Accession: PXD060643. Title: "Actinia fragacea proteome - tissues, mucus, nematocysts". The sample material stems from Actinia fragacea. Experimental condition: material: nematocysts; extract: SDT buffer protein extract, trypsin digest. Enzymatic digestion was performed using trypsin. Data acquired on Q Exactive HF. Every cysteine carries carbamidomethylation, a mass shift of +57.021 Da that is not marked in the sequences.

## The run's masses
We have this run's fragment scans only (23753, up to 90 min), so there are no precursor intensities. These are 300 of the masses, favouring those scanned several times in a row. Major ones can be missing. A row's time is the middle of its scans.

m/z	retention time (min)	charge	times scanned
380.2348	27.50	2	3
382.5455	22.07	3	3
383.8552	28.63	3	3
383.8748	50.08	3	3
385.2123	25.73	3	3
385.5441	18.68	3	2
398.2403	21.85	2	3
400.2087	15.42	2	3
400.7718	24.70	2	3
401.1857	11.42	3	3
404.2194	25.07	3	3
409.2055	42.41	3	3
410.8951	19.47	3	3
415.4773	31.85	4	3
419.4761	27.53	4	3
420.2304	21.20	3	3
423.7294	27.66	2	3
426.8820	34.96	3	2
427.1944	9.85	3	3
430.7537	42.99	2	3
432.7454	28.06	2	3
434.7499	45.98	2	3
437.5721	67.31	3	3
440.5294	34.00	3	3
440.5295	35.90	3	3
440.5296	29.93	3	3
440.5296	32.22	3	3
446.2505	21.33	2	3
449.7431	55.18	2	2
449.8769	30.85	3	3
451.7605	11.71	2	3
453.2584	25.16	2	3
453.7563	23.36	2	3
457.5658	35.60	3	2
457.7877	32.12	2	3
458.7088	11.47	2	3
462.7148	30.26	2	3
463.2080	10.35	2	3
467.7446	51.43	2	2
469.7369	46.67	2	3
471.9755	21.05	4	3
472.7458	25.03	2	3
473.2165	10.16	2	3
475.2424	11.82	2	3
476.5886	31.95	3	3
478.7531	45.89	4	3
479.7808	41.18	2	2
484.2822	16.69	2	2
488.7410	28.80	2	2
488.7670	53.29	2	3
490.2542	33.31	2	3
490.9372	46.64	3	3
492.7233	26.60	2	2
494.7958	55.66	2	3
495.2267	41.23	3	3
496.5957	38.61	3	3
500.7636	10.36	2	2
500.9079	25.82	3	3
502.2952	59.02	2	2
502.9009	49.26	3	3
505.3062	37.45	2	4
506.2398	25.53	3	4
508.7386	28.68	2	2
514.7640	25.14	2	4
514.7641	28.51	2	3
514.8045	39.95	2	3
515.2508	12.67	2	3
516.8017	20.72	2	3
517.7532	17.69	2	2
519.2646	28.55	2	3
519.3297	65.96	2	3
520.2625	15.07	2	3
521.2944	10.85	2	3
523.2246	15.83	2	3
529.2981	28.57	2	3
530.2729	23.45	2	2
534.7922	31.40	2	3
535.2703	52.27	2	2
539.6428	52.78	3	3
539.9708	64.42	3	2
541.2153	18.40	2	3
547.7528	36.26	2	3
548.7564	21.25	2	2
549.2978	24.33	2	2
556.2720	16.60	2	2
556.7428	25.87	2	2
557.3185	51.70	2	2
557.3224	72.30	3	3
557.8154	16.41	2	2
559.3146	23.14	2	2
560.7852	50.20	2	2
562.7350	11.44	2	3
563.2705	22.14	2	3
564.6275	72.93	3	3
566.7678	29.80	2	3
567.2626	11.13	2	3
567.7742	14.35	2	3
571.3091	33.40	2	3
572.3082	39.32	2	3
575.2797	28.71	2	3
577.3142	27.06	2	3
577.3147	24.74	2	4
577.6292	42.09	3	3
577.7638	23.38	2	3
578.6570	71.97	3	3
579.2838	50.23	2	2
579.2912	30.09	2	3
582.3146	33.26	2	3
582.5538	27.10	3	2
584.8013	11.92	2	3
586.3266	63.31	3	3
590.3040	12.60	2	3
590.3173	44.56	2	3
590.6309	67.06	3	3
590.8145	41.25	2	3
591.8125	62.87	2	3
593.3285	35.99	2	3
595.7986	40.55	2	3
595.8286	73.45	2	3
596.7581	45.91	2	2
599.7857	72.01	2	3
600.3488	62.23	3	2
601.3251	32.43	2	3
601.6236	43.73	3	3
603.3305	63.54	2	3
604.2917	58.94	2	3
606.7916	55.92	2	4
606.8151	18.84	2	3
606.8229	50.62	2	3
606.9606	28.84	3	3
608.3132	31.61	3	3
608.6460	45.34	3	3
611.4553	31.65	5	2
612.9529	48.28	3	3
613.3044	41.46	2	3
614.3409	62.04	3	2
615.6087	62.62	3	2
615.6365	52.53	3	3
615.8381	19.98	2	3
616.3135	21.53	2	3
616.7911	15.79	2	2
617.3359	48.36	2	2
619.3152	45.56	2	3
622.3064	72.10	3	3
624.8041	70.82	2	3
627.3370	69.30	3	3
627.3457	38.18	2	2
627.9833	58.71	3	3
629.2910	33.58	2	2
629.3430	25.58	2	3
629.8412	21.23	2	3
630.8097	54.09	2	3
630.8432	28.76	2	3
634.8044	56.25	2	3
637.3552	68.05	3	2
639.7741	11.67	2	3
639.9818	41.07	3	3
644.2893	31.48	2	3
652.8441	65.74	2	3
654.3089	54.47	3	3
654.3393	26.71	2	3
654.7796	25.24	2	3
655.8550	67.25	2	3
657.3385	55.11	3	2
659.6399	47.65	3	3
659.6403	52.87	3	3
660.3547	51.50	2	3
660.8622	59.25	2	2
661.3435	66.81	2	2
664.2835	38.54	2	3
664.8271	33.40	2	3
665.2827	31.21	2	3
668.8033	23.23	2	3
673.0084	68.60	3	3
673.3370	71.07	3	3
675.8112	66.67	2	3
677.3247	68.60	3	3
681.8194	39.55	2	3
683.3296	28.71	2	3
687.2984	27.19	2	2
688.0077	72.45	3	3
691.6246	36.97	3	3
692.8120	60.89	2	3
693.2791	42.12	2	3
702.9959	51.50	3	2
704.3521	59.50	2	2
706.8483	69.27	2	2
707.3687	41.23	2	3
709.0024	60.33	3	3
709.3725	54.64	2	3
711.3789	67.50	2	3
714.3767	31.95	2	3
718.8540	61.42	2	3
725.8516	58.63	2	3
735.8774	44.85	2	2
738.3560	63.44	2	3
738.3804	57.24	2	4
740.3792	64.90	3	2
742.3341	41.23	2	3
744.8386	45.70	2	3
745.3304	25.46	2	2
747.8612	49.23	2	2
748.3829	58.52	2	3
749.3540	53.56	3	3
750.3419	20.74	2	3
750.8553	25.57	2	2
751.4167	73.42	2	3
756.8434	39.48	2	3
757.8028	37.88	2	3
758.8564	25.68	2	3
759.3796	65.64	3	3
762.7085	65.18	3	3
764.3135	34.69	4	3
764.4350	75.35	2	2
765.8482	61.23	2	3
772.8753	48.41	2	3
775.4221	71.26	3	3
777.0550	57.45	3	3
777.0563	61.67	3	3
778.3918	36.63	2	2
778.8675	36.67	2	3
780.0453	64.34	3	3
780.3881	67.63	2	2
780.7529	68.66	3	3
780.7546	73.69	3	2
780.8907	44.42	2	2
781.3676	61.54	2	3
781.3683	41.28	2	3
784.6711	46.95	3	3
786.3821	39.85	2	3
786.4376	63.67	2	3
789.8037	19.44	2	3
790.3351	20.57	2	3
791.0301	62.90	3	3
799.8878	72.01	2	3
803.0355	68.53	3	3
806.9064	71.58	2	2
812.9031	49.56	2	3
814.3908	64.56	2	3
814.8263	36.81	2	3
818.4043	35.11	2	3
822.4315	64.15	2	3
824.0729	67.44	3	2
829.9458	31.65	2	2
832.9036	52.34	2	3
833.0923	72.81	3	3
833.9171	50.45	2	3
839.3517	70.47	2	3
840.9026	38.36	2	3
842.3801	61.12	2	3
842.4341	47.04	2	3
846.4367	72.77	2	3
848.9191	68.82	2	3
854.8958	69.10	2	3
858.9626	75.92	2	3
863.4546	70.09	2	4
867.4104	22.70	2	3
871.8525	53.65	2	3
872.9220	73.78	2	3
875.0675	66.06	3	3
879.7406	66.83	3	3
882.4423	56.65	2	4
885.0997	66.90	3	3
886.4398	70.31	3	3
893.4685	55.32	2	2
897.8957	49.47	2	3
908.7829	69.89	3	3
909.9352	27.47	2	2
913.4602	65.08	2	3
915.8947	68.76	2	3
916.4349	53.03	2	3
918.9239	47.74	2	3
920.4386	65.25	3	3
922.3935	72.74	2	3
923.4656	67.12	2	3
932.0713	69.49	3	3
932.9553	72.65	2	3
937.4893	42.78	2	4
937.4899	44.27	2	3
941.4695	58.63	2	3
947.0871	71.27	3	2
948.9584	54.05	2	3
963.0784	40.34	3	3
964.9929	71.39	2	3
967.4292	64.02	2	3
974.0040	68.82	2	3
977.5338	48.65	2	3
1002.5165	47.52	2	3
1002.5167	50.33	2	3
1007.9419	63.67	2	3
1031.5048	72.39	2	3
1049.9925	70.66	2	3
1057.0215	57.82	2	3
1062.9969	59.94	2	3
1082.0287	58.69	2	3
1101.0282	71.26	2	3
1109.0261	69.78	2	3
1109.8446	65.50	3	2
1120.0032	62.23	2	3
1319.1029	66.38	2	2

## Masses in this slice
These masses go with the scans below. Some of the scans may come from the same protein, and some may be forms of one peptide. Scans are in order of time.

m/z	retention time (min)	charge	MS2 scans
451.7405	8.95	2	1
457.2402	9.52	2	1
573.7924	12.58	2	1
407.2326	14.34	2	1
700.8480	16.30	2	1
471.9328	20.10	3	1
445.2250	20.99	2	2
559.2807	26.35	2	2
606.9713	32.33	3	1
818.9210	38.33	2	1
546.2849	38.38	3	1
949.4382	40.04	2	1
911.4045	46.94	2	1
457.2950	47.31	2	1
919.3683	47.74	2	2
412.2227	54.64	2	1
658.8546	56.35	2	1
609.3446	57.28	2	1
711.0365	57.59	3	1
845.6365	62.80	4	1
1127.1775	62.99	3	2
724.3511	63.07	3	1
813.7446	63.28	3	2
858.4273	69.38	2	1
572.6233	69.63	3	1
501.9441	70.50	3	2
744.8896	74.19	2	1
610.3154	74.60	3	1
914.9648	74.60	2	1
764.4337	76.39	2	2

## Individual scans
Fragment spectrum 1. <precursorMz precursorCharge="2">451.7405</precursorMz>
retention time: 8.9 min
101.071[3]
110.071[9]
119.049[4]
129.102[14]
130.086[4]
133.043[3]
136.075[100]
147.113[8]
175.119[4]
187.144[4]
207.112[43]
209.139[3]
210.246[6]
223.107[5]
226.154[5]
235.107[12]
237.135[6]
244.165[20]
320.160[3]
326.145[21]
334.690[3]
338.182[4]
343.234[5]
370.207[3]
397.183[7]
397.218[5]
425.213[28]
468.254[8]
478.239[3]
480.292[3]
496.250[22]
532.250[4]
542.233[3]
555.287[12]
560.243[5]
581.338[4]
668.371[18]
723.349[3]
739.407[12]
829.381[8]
Peptide matches:
1) YASTHVPK (99%)
Source protein: Filamin-A-like (LOC116305872, A0A6P8IWE9, Actinia tenebrosa)
Ion assignments: imm(Y) 136.075, a2 207.112, STHV internal 425.213, STH internal 326.145, y2 244.165, y6 668.371, y1-H2O 129.102, y7 739.407, b2 235.107, imm(H) 110.071, y1 147.113, ASTH internal 397.183, HV internal 237.135, y2-H2O 226.154, y3 343.234, b5 560.243, a5 532.250, THV internal 338.182, y1-NH3 130.086, y5 581.338, y7^2+ 370.207, y6^2+ 334.690, HV-CO internal 209.139, y4 480.292, b5-H2O 542.233

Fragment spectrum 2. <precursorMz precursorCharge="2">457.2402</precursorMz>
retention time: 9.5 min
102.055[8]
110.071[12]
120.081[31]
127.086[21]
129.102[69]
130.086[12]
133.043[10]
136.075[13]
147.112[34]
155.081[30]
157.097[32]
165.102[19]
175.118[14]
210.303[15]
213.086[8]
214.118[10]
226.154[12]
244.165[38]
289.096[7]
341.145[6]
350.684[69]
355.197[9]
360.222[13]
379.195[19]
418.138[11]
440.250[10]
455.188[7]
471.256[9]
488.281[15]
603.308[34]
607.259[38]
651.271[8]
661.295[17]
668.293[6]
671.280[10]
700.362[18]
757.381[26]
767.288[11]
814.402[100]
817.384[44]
Peptide matches:
1) VGGPDQNVK (99%)
Source protein: U1 small nuclear ribonucleoprotein 70 kDa (LOC116294189, A0A6P8HML6, Actinia tenebrosa)
Ion assignments: y8 814.402, a2 129.102, y6^2+ 350.684, y1 147.112, y5 603.308, b2 157.097, GP internal 155.081, y7 757.381, GP-CO internal 127.086, y7^2+ 379.195, y6 700.362, y4 488.281, y3 360.222, y1-NH3 130.086, b3 214.118, y4-NH3 471.256, b7-NH3 651.271, PD internal 213.086, PDQN internal 455.188, b7 668.293, PDQ internal 341.145

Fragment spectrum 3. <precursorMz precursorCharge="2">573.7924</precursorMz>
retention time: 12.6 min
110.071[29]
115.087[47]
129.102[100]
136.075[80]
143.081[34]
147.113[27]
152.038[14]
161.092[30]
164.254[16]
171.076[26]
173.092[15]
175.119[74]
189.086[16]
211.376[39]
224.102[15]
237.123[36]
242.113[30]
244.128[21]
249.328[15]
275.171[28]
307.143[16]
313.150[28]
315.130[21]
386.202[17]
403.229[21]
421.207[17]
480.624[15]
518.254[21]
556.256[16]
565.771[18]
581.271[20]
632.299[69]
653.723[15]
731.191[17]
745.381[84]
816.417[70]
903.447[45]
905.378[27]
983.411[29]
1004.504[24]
Peptide matches:
1) AATSAINDQGAK (99%)
Source protein: Bactericidal permeability-increasing protein-like (LOC116302037, A0A6P8IK06, Actinia tenebrosa)
Ion assignments: y1-H2O 129.102, y7 745.381, y8 816.417, y6 632.299, a2 115.087, y9 903.447, b2 143.081, TS-CO internal 161.092, y3 275.171, b4-H2O 313.150, y1 147.113, TS-H2O internal 171.076, y10 1004.504, b3 244.128, y4 403.229, y5 518.254, y4-NH3 386.202, TS internal 189.086, AT internal 173.092

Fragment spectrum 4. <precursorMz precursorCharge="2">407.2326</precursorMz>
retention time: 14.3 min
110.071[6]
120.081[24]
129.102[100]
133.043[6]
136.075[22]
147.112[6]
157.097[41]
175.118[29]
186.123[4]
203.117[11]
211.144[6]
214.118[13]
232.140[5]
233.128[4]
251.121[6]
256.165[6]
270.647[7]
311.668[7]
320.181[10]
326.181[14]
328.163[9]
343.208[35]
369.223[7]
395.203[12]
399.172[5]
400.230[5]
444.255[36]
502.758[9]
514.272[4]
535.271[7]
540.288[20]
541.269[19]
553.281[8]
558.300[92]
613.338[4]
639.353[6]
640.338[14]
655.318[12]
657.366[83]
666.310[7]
Peptide matches:
1) GVVNTPAR (99%)
Source protein: Filamin-A-like (LOC116305872, A0A6P8IWE9, Actinia tenebrosa)
Ion assignments: a2 129.102, y5 558.300, y6 657.366, b2 157.097, y4 444.255, y3 343.208, y1 175.118, y5-H2O 540.288, y5-NH3 541.269, y3-NH3 326.181, y6-NH3 640.338, y4-NH3^2+ 214.118, y6-H2O^2+ 320.181, y5-H2O^2+ 270.647, b3 256.165

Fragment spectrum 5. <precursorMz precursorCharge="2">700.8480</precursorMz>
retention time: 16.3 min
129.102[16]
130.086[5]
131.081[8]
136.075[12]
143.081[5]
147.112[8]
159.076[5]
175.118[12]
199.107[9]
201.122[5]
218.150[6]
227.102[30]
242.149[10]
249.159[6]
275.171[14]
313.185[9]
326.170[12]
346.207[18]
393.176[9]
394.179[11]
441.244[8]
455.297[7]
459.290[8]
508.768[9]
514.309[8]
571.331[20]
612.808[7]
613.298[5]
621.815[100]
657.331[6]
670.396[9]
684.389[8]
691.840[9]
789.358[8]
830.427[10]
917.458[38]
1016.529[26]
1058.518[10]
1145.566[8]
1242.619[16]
Peptide matches:
1) GTPEVSCVGPNRK (99%)
Source protein: Filamin-A-like (LOC116305872, A0A6P8IWE9, Actinia tenebrosa)
Ion assignments: y11^2+ 621.815, y8 917.458, PE internal 227.102, y9 1016.529, y5 571.331, y11 1242.619, y1-H2O 129.102, PEV internal 326.170, y7 830.427, prec-H2O^2+ 691.840, TP internal 199.107, y9^2+ 508.768, y6 670.396, y4 514.309, y10 1145.566, y1 147.112, a2 131.081, y11-H2O^2+ 612.808, y1-NH3 130.086, b2 159.076, y11-NH3^2+ 613.298

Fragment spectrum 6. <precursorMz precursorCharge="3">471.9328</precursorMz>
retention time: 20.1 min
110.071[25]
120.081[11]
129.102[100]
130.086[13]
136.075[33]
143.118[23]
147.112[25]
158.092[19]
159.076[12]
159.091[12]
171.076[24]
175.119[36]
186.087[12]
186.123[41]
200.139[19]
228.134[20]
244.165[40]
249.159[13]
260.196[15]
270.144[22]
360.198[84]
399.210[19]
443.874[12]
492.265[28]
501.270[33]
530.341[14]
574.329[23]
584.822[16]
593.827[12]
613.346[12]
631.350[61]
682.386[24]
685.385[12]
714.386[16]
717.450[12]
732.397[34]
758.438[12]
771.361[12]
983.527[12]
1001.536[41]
Peptide matches:
1) GGIGKP[Oxidation]GVTGTLGQR (70%)
2) something else (30%)
Source protein: Collagen alpha chain-like (LOC116301179, A0A6P8IHH8, Actinia tenebrosa), if the peptide is right
Ion assignments: y3 360.198, y6 631.350, y10 1001.536, GK internal 186.123, y1 175.119, y7 732.397, y10^2+ 501.270, y10-H2O^2+ 492.265, P[Oxidation]G internal 171.076, b8 682.386, y5 574.329, P[Oxidation]GV internal 270.144, b3 228.134, a3 200.139, y1-NH3 158.092, y12-H2O^2+ 584.822, y7-H2O 714.386, y12^2+ 593.827, GQ internal 186.087, y10-H2O 983.527, TG internal 159.076

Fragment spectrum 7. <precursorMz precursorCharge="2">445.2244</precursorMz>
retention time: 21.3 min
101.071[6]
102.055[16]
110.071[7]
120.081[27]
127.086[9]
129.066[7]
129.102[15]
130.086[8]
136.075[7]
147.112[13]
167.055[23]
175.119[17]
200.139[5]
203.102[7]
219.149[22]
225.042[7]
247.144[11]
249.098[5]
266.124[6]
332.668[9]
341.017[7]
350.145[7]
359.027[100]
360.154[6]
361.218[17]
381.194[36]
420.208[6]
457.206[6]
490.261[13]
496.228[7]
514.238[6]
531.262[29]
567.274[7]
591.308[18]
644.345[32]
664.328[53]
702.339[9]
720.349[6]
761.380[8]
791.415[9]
Peptide matches:
1) AGPPFDASK (99%)
Source protein: Filamin-A-like (LOC116305872, A0A6P8IWE9, Actinia tenebrosa)
Ion assignments: y6 664.328, y7^2+ 381.194, imm(F) 120.081, y1-H2O 129.102, y1 147.112, y6^2+ 332.668, y7 761.380, y1-NH3 130.086, y5 567.274, b2 129.066, a2 101.071, PFD internal 360.154, PPFD internal 457.206, y4 420.208

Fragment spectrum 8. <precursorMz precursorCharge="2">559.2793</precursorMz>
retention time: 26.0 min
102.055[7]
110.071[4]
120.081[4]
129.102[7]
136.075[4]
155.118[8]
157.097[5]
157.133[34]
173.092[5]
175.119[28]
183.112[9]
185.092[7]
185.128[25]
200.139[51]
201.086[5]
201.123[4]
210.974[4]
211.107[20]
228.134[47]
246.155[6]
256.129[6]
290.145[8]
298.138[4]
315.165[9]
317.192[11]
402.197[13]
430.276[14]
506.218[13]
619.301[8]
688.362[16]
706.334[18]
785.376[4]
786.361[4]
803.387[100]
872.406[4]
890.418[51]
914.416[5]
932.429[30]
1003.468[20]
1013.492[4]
Peptide matches:
1) NLSPSISEDR (99%)
Source protein: Heterogeneous nuclear ribonucleoprotein R-like (LOC116302305, A0A6P8IKW7, Actinia tenebrosa)
Ion assignments: y7 803.387, y8 890.418, a2 200.139, b2 228.134, y1 175.119, b2-NH3 211.107, y6 706.334, y4 506.218, y7^2+ 402.197, LS-H2O internal 183.112, b3 315.165, y5 619.301, y2 290.145, imm(E) 102.055, SP internal 185.092, SP-CO internal 157.097, b3-NH3 298.138, y7-H2O 785.376, y7-NH3 786.361, LS internal 201.123, y8-H2O 872.406

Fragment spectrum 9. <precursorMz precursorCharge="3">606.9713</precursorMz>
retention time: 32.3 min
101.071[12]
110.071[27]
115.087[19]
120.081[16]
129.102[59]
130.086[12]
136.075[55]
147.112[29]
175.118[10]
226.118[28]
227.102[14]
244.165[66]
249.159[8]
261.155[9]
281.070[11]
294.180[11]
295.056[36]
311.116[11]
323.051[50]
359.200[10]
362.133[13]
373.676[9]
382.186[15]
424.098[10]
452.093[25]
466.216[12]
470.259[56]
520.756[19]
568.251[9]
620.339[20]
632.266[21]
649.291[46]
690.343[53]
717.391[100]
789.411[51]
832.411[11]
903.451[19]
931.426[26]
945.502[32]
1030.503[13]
Peptide matches:
1) KYGADNPQGVVGYPEPK (99%)
Source protein: Heterogeneous nuclear ribonucleoprotein R-like (LOC116302305, A0A6P8IKW7, Actinia tenebrosa)
Ion assignments: y2 244.165, y1-H2O 129.102, y4 470.259, imm(Y) 136.075, y6 690.343, y7 789.411, b6 649.291, y9 945.502, y1 147.112, PQ internal 226.118, b9 931.426, b6-NH3 632.266, PE internal 227.102, y1-NH3 130.086, imm(Q) 101.071, b9^2+ 466.216, b7^2+ 373.676

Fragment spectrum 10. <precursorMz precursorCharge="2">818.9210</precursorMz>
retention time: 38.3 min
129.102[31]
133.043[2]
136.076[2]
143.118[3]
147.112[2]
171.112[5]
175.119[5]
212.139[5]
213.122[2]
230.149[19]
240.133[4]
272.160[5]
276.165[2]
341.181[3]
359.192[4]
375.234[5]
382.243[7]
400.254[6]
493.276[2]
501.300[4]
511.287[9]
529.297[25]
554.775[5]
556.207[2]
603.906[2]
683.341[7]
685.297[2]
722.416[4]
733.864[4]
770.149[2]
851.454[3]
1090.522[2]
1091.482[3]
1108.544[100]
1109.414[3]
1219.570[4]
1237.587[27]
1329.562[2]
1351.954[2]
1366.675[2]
Peptide matches:
1) GLTKEPCEFTVVTR (99%)
Source protein: Filamin-A-like (LOC116305872, A0A6P8IWE9, Actinia tenebrosa)
Ion assignments: y9 1108.544, y10 1237.587, b5 529.297, TK internal 230.149, b5-H2O 511.287, y11^2+ 683.341, b4-H2O 382.243, b4 400.254, TK-H2O internal 212.139, y3 375.234, y1 175.119, b3 272.160, b2 171.112, y9^2+ 554.775, y12^2+ 733.864, a5 501.300, y10-H2O 1219.570, y6 722.416, TKE internal 359.192, a2 143.118, TKE-H2O internal 341.181, y7 851.454, y2 276.165, y9-H2O 1090.522, imm(C(cam)) 133.043

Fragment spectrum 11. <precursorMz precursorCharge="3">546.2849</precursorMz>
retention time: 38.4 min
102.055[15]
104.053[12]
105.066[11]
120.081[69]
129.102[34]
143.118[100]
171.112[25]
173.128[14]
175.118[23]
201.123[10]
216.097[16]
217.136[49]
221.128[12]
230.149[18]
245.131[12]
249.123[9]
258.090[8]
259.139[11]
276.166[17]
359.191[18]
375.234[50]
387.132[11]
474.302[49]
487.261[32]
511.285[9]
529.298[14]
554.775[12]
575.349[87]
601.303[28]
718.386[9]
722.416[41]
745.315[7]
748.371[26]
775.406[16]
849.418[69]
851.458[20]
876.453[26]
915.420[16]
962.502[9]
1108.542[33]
Same neutral mass as scan 10, in a different charge state and at about the same time. Recurring here: that scan's b5, y1, y2, y3, y6, y7, y9 and y9^2+.
Peptide matches:
1) GLTKEPCEFTVVTR (99%)
Source protein: Filamin-A-like (LOC116305872, A0A6P8IWE9, Actinia tenebrosa)
Ion assignments: a2 143.118, y5 575.349, imm(F) 120.081, y3 375.234, y4 474.302, y6 722.416, y9 1108.542, b2 171.112, y1 175.118, y7 851.458, TK internal 230.149, TKE internal 359.191, y2 276.166, b8 915.420, imm(E) 102.055, b5 529.298, TV-CO internal 173.128, y9^2+ 554.775, FT-CO internal 221.128, EPC internal 387.132, y2-NH3 259.139, TV internal 201.123, b5-H2O 511.285, FT internal 249.123, PC internal 258.090

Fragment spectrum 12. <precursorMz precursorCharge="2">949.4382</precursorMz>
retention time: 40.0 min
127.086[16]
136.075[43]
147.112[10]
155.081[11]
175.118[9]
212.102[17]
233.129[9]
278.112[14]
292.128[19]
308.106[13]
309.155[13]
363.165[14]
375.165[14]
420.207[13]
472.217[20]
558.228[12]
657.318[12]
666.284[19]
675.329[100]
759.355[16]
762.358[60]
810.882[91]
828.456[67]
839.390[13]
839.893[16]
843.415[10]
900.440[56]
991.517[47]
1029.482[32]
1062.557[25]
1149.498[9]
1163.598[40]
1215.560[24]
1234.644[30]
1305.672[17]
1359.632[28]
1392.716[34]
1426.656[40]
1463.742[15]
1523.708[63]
Peptide matches:
1) YGGPPPNWEGPAPGTGSEK (99%)
Source protein: Heterogeneous nuclear ribonucleoprotein R-like (LOC116302305, A0A6P8IKW7, Actinia tenebrosa)
Ion assignments: y7 675.329, y16^2+ 810.882, y15 1523.708, y15^2+ 762.358, y10 900.440, imm(Y) 136.075, y14 1426.656, y11 1029.482, y12 1215.560, b5 472.217, b7-NH3 666.284, PN internal 212.102, GP-CO internal 127.086, y17^2+ M+1 839.893, b4 375.165, b3 278.112, y17^2+ 839.390, PPN internal 309.155, y4 420.207, y7-H2O 657.318, GP internal 155.081, y1 147.112, y9 843.415

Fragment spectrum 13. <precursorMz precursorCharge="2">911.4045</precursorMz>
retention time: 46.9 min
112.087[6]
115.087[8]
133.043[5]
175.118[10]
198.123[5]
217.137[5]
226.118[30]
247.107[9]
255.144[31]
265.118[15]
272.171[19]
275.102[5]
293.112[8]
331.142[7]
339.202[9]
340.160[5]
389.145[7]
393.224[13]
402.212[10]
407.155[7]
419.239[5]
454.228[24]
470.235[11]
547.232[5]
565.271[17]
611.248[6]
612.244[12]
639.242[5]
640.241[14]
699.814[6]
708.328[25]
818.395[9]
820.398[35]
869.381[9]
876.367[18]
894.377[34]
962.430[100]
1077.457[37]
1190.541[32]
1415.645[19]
Peptide matches:
1) EYNPQLDPNADGDAFR (99%)
Source protein: U1 small nuclear ribonucleoprotein 70 kDa (LOC116294189, A0A6P8HML6, Actinia tenebrosa)
Ion assignments: y9 962.430, y10 1077.457, y11 1190.541, PQ internal 226.118, y13^2+ 708.328, PQLD internal 454.228, y13 1415.645, y5 565.271, a2 265.118, y3 393.224, y1 175.118, PQL internal 339.202, b2 293.112, b3-H2O 389.145, b3 407.155, y13-NH3^2+ 699.814, imm(R-NH3) 112.087, PQ-CO internal 198.123, NPQ internal 340.160, b2-H2O 275.102

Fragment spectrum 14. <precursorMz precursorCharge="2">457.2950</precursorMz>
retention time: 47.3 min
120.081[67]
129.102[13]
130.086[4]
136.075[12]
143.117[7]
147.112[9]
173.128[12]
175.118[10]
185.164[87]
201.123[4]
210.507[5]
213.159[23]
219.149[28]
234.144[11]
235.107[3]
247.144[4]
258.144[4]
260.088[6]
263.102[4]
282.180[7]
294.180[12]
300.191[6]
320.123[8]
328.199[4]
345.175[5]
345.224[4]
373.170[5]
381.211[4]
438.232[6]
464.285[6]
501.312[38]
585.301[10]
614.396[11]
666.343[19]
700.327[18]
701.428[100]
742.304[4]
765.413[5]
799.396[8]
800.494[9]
Peptide matches:
1) LVSIGVGLR (99%)
Source protein: Heterogeneous nuclear ribonucleoprotein R-like (LOC116302305, A0A6P8IKW7, Actinia tenebrosa)
Ion assignments: y7 701.428, a2 185.164, y5 501.312, b2 213.159, SI-CO internal 173.128, y6 614.396, y1 175.118, y8 800.494, b3-H2O 282.180, b3 300.191, y3-NH3 328.199, SIG internal 258.144, y3 345.224, SI internal 201.123

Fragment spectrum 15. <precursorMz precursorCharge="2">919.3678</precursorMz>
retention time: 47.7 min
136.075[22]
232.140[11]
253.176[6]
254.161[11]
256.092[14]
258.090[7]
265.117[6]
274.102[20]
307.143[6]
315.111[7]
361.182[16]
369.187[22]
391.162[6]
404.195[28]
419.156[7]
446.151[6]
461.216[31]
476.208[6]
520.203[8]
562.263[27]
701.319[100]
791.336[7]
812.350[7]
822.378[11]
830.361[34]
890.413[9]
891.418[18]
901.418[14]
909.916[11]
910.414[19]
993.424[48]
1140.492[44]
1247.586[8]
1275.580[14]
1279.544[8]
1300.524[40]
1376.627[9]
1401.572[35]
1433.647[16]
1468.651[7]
Peptide matches:
1) DGTYTCFYEPQDEGR (99%)
Source protein: Filamin-A-like (LOC116305872, A0A6P8IWE9, Actinia tenebrosa)
Ion assignments: y6 701.319, y8 993.424, y9 1140.492, y10 1300.524, y11 1401.572, y7 830.361, imm(Y) 136.075, b3 274.102, y3 361.182, b3-H2O 256.092, y2 232.140, b5-H2O 520.203, y7-H2O 812.350, b4-H2O 419.156, TY internal 265.117, y4 476.208

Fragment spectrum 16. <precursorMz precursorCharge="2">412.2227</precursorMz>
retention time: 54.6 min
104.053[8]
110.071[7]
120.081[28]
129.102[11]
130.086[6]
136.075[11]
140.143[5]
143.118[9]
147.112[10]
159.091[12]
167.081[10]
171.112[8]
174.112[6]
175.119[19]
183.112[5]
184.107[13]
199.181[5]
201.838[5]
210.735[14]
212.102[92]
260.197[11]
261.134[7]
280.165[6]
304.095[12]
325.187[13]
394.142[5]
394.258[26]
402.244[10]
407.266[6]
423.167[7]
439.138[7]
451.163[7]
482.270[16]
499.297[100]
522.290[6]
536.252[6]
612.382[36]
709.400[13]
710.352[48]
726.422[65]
Peptide matches:
1) LGMDFLK (99%)
Source protein: PRKCA-binding protein (LOC116291221, A0A6P8HER7, Actinia tenebrosa)
Ion assignments: y6 710.352, imm(F) 120.081, GMD internal 304.095, y2 260.197, y1-H2O 129.102, y1 147.112, a2 143.118, b2 171.112, imm(M) 104.053, GMDF internal 451.163, y1-NH3 130.086, y3 407.266, y4 522.290, MDF internal 394.142

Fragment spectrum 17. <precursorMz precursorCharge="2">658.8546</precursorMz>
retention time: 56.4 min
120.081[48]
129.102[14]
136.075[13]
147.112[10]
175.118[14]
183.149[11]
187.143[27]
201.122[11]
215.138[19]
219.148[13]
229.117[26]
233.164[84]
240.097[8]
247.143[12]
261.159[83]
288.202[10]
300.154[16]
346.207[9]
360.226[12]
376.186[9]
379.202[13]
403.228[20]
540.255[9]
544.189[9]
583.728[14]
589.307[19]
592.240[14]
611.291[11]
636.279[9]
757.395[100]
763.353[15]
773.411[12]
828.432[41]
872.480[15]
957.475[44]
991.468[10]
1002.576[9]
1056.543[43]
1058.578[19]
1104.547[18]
Peptide matches:
1) LFVEAPAWGGAAK (99%)
Source protein: Filamin-A-like (LOC116305872, A0A6P8IWE9, Actinia tenebrosa)
Ion assignments: y8 757.395, a2 233.164, b2 261.159, imm(F) 120.081, y10 957.475, y11 1056.543, y9 828.432, VE internal 229.117, y5 403.228, y6 589.307, VEA internal 300.154, y1-H2O 129.102, FV-CO internal 219.148, y8^2+ 379.202, FV internal 247.143, b3 360.226, y2-NH3 201.122, y1 147.112, PAWGGA internal 540.255, y4 346.207, FVE internal 376.186

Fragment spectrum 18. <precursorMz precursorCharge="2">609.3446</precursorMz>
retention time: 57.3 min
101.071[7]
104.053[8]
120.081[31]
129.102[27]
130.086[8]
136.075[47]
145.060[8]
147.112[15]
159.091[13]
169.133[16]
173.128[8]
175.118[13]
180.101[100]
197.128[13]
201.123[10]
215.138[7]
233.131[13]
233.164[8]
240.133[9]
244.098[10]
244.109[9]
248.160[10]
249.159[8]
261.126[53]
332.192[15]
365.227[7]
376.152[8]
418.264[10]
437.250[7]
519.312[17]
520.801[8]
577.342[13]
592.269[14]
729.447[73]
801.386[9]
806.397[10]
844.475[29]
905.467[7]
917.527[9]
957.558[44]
Peptide matches:
1) LM[Oxidation]IDPITGLTK (99%)
Source protein: Heterogeneous nuclear ribonucleoprotein R-like (LOC116302305, A0A6P8IKW7, Actinia tenebrosa)
Ion assignments: y7 729.447, b2 261.126, y9 957.558, y8 844.475, y1-H2O 129.102, y5 519.312, y1 147.112, a2 233.131, b2-CH4SO 197.128, prec-CH4SO^2+ 577.342, y4 418.264, y2 248.160, M[Oxidation]ID internal 376.152, y1-NH3 130.086, imm(M) 104.053, y7^2+ 365.227

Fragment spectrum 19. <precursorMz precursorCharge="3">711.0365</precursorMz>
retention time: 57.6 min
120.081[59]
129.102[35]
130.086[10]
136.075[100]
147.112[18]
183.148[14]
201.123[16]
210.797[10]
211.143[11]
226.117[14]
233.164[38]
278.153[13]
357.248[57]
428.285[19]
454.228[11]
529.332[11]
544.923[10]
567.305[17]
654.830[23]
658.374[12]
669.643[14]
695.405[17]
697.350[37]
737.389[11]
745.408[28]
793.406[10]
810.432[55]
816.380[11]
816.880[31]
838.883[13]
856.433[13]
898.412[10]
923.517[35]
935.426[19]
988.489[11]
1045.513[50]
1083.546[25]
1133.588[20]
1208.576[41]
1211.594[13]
Peptide matches:
1) DLKPENLLYGDQSETAPLK (99%)
Source protein: Calcium/calmodulin-dependent protein kinase type IV (LOC116306039, A0A6P8IWZ9, Actinia tenebrosa)
Ion assignments: imm(Y) 136.075, y3 357.248, b7 810.432, y10 1045.513, y11 1208.576, b6 697.350, b8 923.517, y1-H2O 129.102, y7 745.408, y4 428.285, y1 147.112, a2 201.123, PL-CO internal 183.148, y8-NH3 856.433, y6 658.374, PL internal 211.143, y9 988.489, y5 529.332, PENL internal 454.228, y1-NH3 130.086, b7-NH3 793.406

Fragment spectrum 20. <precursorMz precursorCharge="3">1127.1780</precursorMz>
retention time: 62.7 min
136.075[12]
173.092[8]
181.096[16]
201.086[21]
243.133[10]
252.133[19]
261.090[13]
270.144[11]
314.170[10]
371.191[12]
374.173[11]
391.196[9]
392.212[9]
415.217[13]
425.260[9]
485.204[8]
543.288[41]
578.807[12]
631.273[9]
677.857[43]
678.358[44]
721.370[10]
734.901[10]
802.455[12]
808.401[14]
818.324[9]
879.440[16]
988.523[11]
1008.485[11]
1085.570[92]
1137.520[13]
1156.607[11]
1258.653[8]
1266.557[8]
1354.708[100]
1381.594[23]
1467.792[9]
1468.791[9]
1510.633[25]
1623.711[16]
Peptide matches:
1) AEITCQDNGDGSCNINYLPTAPGEYTIHIR (90%)
Source protein: Filamin-A-like (LOC116305872, A0A6P8IWE9, Actinia tenebrosa)
Ion assignments: y12 1354.708, y9 1085.570, y12^2+ M+1 678.358, y12^2+ 677.857, y9^2+ 543.288, b2 201.086, PTA-H2O internal 252.133, b4 415.217, y10^2+ 578.807, y6 802.455, imm(Y) 136.075, y10 1156.607, PTA internal 270.144, y8 988.523, EI internal 243.133, b3 314.170, INY internal 391.196, y13 M+1 1468.791, y13 1467.792, y3 425.260, a2 173.092

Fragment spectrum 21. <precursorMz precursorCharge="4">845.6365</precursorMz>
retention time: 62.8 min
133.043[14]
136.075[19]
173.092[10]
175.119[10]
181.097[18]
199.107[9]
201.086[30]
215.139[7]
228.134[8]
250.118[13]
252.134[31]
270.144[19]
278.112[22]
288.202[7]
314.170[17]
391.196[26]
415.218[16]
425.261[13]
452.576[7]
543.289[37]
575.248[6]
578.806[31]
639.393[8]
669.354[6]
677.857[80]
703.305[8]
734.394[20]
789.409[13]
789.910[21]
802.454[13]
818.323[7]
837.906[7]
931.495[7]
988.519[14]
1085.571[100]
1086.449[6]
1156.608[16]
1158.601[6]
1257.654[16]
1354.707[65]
Same neutral mass as scan 20, at another charge and at about the same time. Shared peaks include that scan's y6, y8, y9, y9^2+, y10, y10^2+, y12 and y12^2+.
Peptide matches:
1) AEITCQDNGDGSCNINYLPTAPGEYTIHIR (99%)
Source protein: Filamin-A-like (LOC116305872, A0A6P8IWE9, Actinia tenebrosa)
Ion assignments: y9 1085.571, y12^2+ 677.857, y12 1354.707, y9^2+ 543.289, y10^2+ 578.806, PTA-H2O internal 252.134, b2 201.086, INY internal 391.196, NY internal 278.112, y13^2+ 734.394, PTA internal 270.144, imm(Y) 136.075, PT-H2O internal 181.097, b3 314.170, y10 1156.608, b4 415.218, y11 1257.654, imm(C(cam)) 133.043, y8 988.519, y6 802.454, NY-CO internal 250.118, y3 425.261, a2 173.092, y1 175.119, PT internal 199.107, y5 639.393, b6 703.305, NI internal 228.134, IT internal 215.139, y2 288.202, y7 931.495, b5 575.248

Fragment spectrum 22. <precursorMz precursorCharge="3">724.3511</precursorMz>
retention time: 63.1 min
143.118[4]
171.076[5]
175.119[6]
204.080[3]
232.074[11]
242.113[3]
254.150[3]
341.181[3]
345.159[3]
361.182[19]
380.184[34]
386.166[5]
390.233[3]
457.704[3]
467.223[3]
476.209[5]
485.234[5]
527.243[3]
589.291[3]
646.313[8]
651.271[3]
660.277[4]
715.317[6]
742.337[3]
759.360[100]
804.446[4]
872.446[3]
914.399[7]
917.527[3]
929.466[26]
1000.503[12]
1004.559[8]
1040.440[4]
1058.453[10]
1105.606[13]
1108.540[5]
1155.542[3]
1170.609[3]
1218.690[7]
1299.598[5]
Peptide matches:
1) GSPGAVGEMGASGLAGLP[Oxidation]GIDGER (90%)
Source protein: Collagen alpha chain-like (LOC116301179, A0A6P8IHH8, Actinia tenebrosa)
Ion assignments: y7 759.360, y7^2+ 380.184, y9 929.466, y3 361.182, y10 1000.503, b13 1058.453, y6 646.313, b11 914.399, y1 175.119, y4 476.209, P[Oxidation]G internal 171.076, b16 1299.598, b13-H2O 1040.440, y5 589.291, b3 242.113, y12 1170.609, y8 872.446, GLP[Oxidation]G internal 341.181, y7-NH3 742.337

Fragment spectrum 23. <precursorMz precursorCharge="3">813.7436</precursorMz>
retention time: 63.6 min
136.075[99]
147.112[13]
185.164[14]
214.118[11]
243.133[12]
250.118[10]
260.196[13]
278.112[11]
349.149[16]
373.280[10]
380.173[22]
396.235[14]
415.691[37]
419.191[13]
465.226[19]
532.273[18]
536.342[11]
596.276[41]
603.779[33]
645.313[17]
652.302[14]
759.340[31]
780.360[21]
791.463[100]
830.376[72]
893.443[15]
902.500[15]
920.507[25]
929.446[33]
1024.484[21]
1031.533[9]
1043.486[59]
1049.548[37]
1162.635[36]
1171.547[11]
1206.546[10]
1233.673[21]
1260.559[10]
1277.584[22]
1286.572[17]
Peptide matches:
1) HTGSNVYAVNYALEEPGTYILK (99%)
Source protein: Filamin-A-like (LOC116305872, A0A6P8IWE9, Actinia tenebrosa)
Ion assignments: y7 791.463, imm(Y) 136.075, b8 830.376, b10 1043.486, b6 596.276, b8^2+ 415.691, y9 1049.548, y10 1162.635, b9 929.446, b11^2+ 603.779, b7 759.340, y8 920.507, b12 1277.584, b7^2+ 380.173, y11 1233.673, b9^2+ 465.226, PGTYI internal 532.273, NYA internal 349.149, y8-H2O 902.500, y7^2+ 396.235, PGTY internal 419.191, y1 147.112, y2 260.196, LE internal 243.133, NV internal 214.118, NY internal 278.112, y4 536.342, y3 373.280, NY-CO internal 250.118, b11 1206.546, b12-NH3 1260.559, y9-H2O 1031.533

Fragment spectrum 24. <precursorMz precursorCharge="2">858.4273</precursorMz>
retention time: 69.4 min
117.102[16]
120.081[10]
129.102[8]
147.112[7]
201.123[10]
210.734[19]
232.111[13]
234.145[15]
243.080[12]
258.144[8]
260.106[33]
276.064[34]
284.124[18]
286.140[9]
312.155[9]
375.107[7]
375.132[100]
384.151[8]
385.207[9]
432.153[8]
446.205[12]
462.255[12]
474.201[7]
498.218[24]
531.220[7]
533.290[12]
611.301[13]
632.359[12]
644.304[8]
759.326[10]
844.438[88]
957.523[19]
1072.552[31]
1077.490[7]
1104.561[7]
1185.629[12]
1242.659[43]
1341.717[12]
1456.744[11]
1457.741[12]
Peptide matches:
1) VCDVGLDIPDVADISK (99%)
Source protein: Filamin-A-like (LOC116305872, A0A6P8IWE9, Actinia tenebrosa)
Ion assignments: b3 375.132, y8 844.438, y12 1242.659, CD internal 276.064, b2 260.106, y10 1072.552, PDVAD internal 498.218, y9 957.523, y2 234.145, PDVADI internal 611.301, a2 232.111, y6 632.359, y14 M+1 1457.741, y11 1185.629, a4 446.205, y5 533.290, y4 462.255, y13 1341.717, y14 1456.744, IS internal 201.123, b7 759.326, GLD internal 286.140, PDV internal 312.155, DVGL internal 385.207, y1-H2O 129.102, CDVG internal 432.153, b6 644.304, b5 531.220, y1 147.112, b4 474.201

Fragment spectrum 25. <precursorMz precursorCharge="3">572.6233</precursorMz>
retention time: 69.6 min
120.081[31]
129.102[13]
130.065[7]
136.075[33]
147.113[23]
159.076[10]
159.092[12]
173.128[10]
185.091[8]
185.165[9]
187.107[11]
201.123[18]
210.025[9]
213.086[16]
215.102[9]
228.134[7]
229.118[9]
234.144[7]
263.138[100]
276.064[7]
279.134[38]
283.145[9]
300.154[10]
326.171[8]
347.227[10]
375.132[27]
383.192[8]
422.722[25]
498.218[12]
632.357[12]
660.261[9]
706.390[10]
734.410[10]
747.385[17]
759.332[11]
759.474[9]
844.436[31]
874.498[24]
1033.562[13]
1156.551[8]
The same neutral mass as scan 24, in a different charge state and at about the same time. The peaks in common include that scan's b3, b7, y1, y2, y6 and y8.
Peptide matches:
1) VCDVGLDIPDVADISK (98%)
Source protein: Filamin-A-like (LOC116305872, A0A6P8IWE9, Actinia tenebrosa)
Ion assignments: y8 844.436, b3 375.132, y8^2+ 422.722, y1 147.113, y7 747.385, y1-H2O 129.102, y6 632.357, PDVAD internal 498.218, b7 759.332, y3 347.227, ADI internal 300.154, PDVA internal 383.192, DIP internal 326.171, y2 234.144

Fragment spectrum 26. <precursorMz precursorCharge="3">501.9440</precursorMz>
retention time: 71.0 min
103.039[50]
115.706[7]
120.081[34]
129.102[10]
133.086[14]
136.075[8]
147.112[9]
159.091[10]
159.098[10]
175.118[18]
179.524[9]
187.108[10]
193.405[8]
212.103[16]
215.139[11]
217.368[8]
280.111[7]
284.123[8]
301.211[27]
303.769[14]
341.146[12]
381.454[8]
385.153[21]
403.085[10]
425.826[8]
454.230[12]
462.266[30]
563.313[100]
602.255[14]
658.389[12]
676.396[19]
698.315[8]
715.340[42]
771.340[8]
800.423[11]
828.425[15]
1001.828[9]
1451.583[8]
Peptide matches:
1) LPQDFNLLTSSLR (99%)
Source protein: Filamin-A-like (LOC116305872, A0A6P8IWE9, Actinia tenebrosa)
Ion assignments: y5 563.313, b6 715.340, imm(F) 120.081, y4 462.266, y6 676.396, y1 175.118, b7 828.425, PQDFN internal 602.255, b4 454.230, y6-H2O 658.389, PQD internal 341.146, LT internal 215.139, a7 800.423, b6-NH3 698.315

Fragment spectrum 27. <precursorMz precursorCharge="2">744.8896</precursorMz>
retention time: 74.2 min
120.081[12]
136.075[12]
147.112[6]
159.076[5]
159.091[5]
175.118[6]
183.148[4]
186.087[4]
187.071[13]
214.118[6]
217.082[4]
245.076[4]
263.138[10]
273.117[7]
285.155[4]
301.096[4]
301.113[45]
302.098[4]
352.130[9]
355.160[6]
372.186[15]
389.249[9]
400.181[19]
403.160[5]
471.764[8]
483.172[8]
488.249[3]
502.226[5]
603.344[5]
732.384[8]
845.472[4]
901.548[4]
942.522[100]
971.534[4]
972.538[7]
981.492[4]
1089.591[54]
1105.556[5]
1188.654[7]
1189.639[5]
Peptide matches:
1) DANVFPIEVDLTR (99%)
Source protein: PRKCA-binding protein (LOC116291221, A0A6P8HER7, Actinia tenebrosa)
Ion assignments: y8 942.522, y9 1089.591, b3 301.113, b4 400.181, a4 372.186, b2 187.071, imm(F) 120.081, y3 389.249, y6 732.384, y8^2+ 471.764, a3 273.117, y10 1188.654, y1 175.118, NV internal 214.118, a2 159.076, y5 603.344, ANV internal 285.155, y7 845.472, AN internal 186.087

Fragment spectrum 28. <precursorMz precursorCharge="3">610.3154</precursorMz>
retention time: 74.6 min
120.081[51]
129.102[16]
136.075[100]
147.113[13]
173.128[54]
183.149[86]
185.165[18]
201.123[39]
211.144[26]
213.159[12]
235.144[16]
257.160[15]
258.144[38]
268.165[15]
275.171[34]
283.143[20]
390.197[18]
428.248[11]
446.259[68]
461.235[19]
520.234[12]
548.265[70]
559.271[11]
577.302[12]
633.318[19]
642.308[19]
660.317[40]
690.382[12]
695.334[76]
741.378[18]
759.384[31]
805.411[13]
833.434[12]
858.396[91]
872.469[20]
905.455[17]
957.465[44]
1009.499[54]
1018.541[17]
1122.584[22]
Peptide matches:
1) VTSGLSDVIVYFSADQK (99%)
Source protein: Heterogeneous nuclear ribonucleoprotein R-like (LOC116302305, A0A6P8IKW7, Actinia tenebrosa)
Ion assignments: imm(Y) 136.075, y7 858.396, y6 695.334, y5 548.265, a2 173.128, imm(F) 120.081, y8 957.465, b7 660.317, b2 201.123, y2-NH3 258.144, y2 275.171, b8 759.384, b9 872.469, b7-H2O 642.308, y4 461.235, b8-H2O 741.378, VI-CO internal 185.165, y3 390.197, y1-H2O 129.102, y2-H2O 257.160, y1 147.113, VI internal 213.159

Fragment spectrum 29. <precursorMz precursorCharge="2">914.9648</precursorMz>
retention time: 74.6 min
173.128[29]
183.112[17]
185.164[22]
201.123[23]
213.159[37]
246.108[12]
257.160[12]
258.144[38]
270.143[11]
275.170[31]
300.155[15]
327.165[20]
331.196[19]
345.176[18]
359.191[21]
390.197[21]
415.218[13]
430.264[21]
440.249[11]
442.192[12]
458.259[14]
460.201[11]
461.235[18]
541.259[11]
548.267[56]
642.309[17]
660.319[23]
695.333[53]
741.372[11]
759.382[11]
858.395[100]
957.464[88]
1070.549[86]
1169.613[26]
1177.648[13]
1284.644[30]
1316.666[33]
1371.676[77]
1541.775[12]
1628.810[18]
The same neutral mass as scan 28, at another charge and at about the same time. Shared peaks include scan 28's b8, y2, y3, y4, y5, y6, y7 and y8.
Peptide matches:
1) VTSGLSDVIVYFSADQK (90%)
Source protein: Heterogeneous nuclear ribonucleoprotein R-like (LOC116302305, A0A6P8IKW7, Actinia tenebrosa)
Ion assignments: y7 858.395, y8 957.464, y9 1070.549, y12 1371.676, y5 548.267, y6 695.333, y2-NH3 258.144, VI internal 213.159, y2 275.170, y11 1284.644, a2 173.128, y10 1169.613, b7 660.319, b2 201.123, VI-CO internal 185.164, y3 390.197, a5 430.264, TSGL internal 359.191, b4-H2O 327.165, y4 461.235, b4 345.176, y15 1628.810, b7-H2O 642.309, b2-H2O 183.112, b5 458.259, LSDV internal 415.218, TSG internal 246.108, y14 1541.775, y2-H2O 257.160, b3-H2O 270.143, b8 759.382, b5-H2O 440.249, b8-H2O 741.372

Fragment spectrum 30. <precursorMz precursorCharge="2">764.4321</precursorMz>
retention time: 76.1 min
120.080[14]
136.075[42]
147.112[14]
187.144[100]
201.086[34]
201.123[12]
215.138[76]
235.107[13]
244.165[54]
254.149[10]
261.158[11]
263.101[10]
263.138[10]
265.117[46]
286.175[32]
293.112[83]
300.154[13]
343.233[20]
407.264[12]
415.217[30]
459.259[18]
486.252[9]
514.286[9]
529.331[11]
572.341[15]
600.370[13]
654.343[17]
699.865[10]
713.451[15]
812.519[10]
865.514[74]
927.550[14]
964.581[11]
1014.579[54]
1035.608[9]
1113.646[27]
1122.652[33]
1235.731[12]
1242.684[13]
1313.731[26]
Peptide matches:
1) YEISAVPTFLLFK (90%)
Source protein: Glutaredoxin-3-like (LOC116308978, A0A6P8JCN5, Actinia tenebrosa)
Ion assignments: b2 293.112, y7 865.514, a2 265.117, imm(Y) 136.075, y10 1122.652, PTFL internal 459.259, PTFLL internal 572.341, imm(F) 120.080, y1 147.112, y11 1235.731, y3 407.264, y8 964.581

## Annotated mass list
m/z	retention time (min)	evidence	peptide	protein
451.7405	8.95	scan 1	YASTHVPK	Filamin-A-like (A0A6P8IWE9)
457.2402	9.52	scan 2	VGGPDQNVK	U1 small nuclear ribonucleoprotein 70 kDa (A0A6P8HML6)
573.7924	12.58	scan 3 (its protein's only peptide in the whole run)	AATSAINDQGAK	Bactericidal permeability-increasing protein-like (A0A6P8IK06) (rests on one peptide)
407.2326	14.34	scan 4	GVVNTPAR	Filamin-A-like (A0A6P8IWE9)
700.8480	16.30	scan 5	GTPEVSCVGPNRK	Filamin-A-like (A0A6P8IWE9)
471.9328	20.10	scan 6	GGIGKP[Oxidation]GVTGTLGQR (uncertain)	Collagen alpha chain-like (A0A6P8IHH8), if the peptide is right
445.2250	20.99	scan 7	AGPPFDASK	Filamin-A-like (A0A6P8IWE9)
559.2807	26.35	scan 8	NLSPSISEDR	Heterogeneous nuclear ribonucleoprotein R-like (A0A6P8IKW7)
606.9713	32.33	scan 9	KYGADNPQGVVGYPEPK	Heterogeneous nuclear ribonucleoprotein R-like (A0A6P8IKW7)
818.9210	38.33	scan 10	GLTKEPCEFTVVTR	Filamin-A-like (A0A6P8IWE9)
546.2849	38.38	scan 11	GLTKEPCEFTVVTR	Filamin-A-like (A0A6P8IWE9)
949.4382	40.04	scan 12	YGGPPPNWEGPAPGTGSEK	Heterogeneous nuclear ribonucleoprotein R-like (A0A6P8IKW7)
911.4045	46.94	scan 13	EYNPQLDPNADGDAFR	U1 small nuclear ribonucleoprotein 70 kDa (A0A6P8HML6)
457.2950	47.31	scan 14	LVSIGVGLR	Heterogeneous nuclear ribonucleoprotein R-like (A0A6P8IKW7)
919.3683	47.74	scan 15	DGTYTCFYEPQDEGR	Filamin-A-like (A0A6P8IWE9)
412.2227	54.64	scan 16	LGMDFLK	PRKCA-binding protein (A0A6P8HER7)
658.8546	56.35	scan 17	LFVEAPAWGGAAK	Filamin-A-like (A0A6P8IWE9)
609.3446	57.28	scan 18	LM[Oxidation]IDPITGLTK	Heterogeneous nuclear ribonucleoprotein R-like (A0A6P8IKW7)
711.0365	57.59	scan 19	DLKPENLLYGDQSETAPLK	Calcium/calmodulin-dependent protein kinase type IV (A0A6P8IWZ9)
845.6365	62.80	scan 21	AEITCQDNGDGSCNINYLPTAPGEYTIHIR	Filamin-A-like (A0A6P8IWE9)
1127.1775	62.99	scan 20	AEITCQDNGDGSCNINYLPTAPGEYTIHIR	Filamin-A-like (A0A6P8IWE9)
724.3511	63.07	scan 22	GSPGAVGEMGASGLAGLP[Oxidation]GIDGER	Collagen alpha chain-like (A0A6P8IHH8)
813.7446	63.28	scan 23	HTGSNVYAVNYALEEPGTYILK	Filamin-A-like (A0A6P8IWE9)
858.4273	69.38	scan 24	VCDVGLDIPDVADISK	Filamin-A-like (A0A6P8IWE9)
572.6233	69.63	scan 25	VCDVGLDIPDVADISK	Filamin-A-like (A0A6P8IWE9)
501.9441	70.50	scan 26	LPQDFNLLTSSLR	Filamin-A-like (A0A6P8IWE9)
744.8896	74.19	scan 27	DANVFPIEVDLTR	PRKCA-binding protein (A0A6P8HER7)
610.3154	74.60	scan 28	VTSGLSDVIVYFSADQK	Heterogeneous nuclear ribonucleoprotein R-like (A0A6P8IKW7)
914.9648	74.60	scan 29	VTSGLSDVIVYFSADQK	Heterogeneous nuclear ribonucleoprotein R-like (A0A6P8IKW7)
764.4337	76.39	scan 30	YEISAVPTFLLFK	Glutaredoxin-3-like (A0A6P8JCN5)

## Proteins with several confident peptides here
- Scans 1, 4, 5, 7, 10, 11, 15, 17, 20, 21, 23, 24, 25 and 26: 11 peptides of Filamin-A-like (LOC116305872, A0A6P8IWE9, Actinia tenebrosa). These scans cover residues 1305-1312, 1319-1327, 1453-1465, 1476-1490, 1629-1642, 1722-1737, 2263-2275, 2348-2355, 2532-2544, 2585-2614 and 2885-2906 of its 2923 residues.
- Scans 2 and 13: 2 peptides of U1 small nuclear ribonucleoprotein 70 kDa (LOC116294189, A0A6P8HML6, Actinia tenebrosa). These scans cover residues 88-103 and 201-209 of its 388 residues.
- Scans 8, 9, 12, 14, 18, 28 and 29: 6 peptides of Heterogeneous nuclear ribonucleoprotein R-like (LOC116302305, A0A6P8IKW7, Actinia tenebrosa). These scans cover residues 16-24, 133-151, 185-195, 258-274, 337-346 and 572-588 of its 636 residues.
- Scans 16 and 27: 2 peptides of PRKCA-binding protein (LOC116291221, A0A6P8HER7, Actinia tenebrosa). These scans cover residues 217-223 and 351-363 of its 371 residues.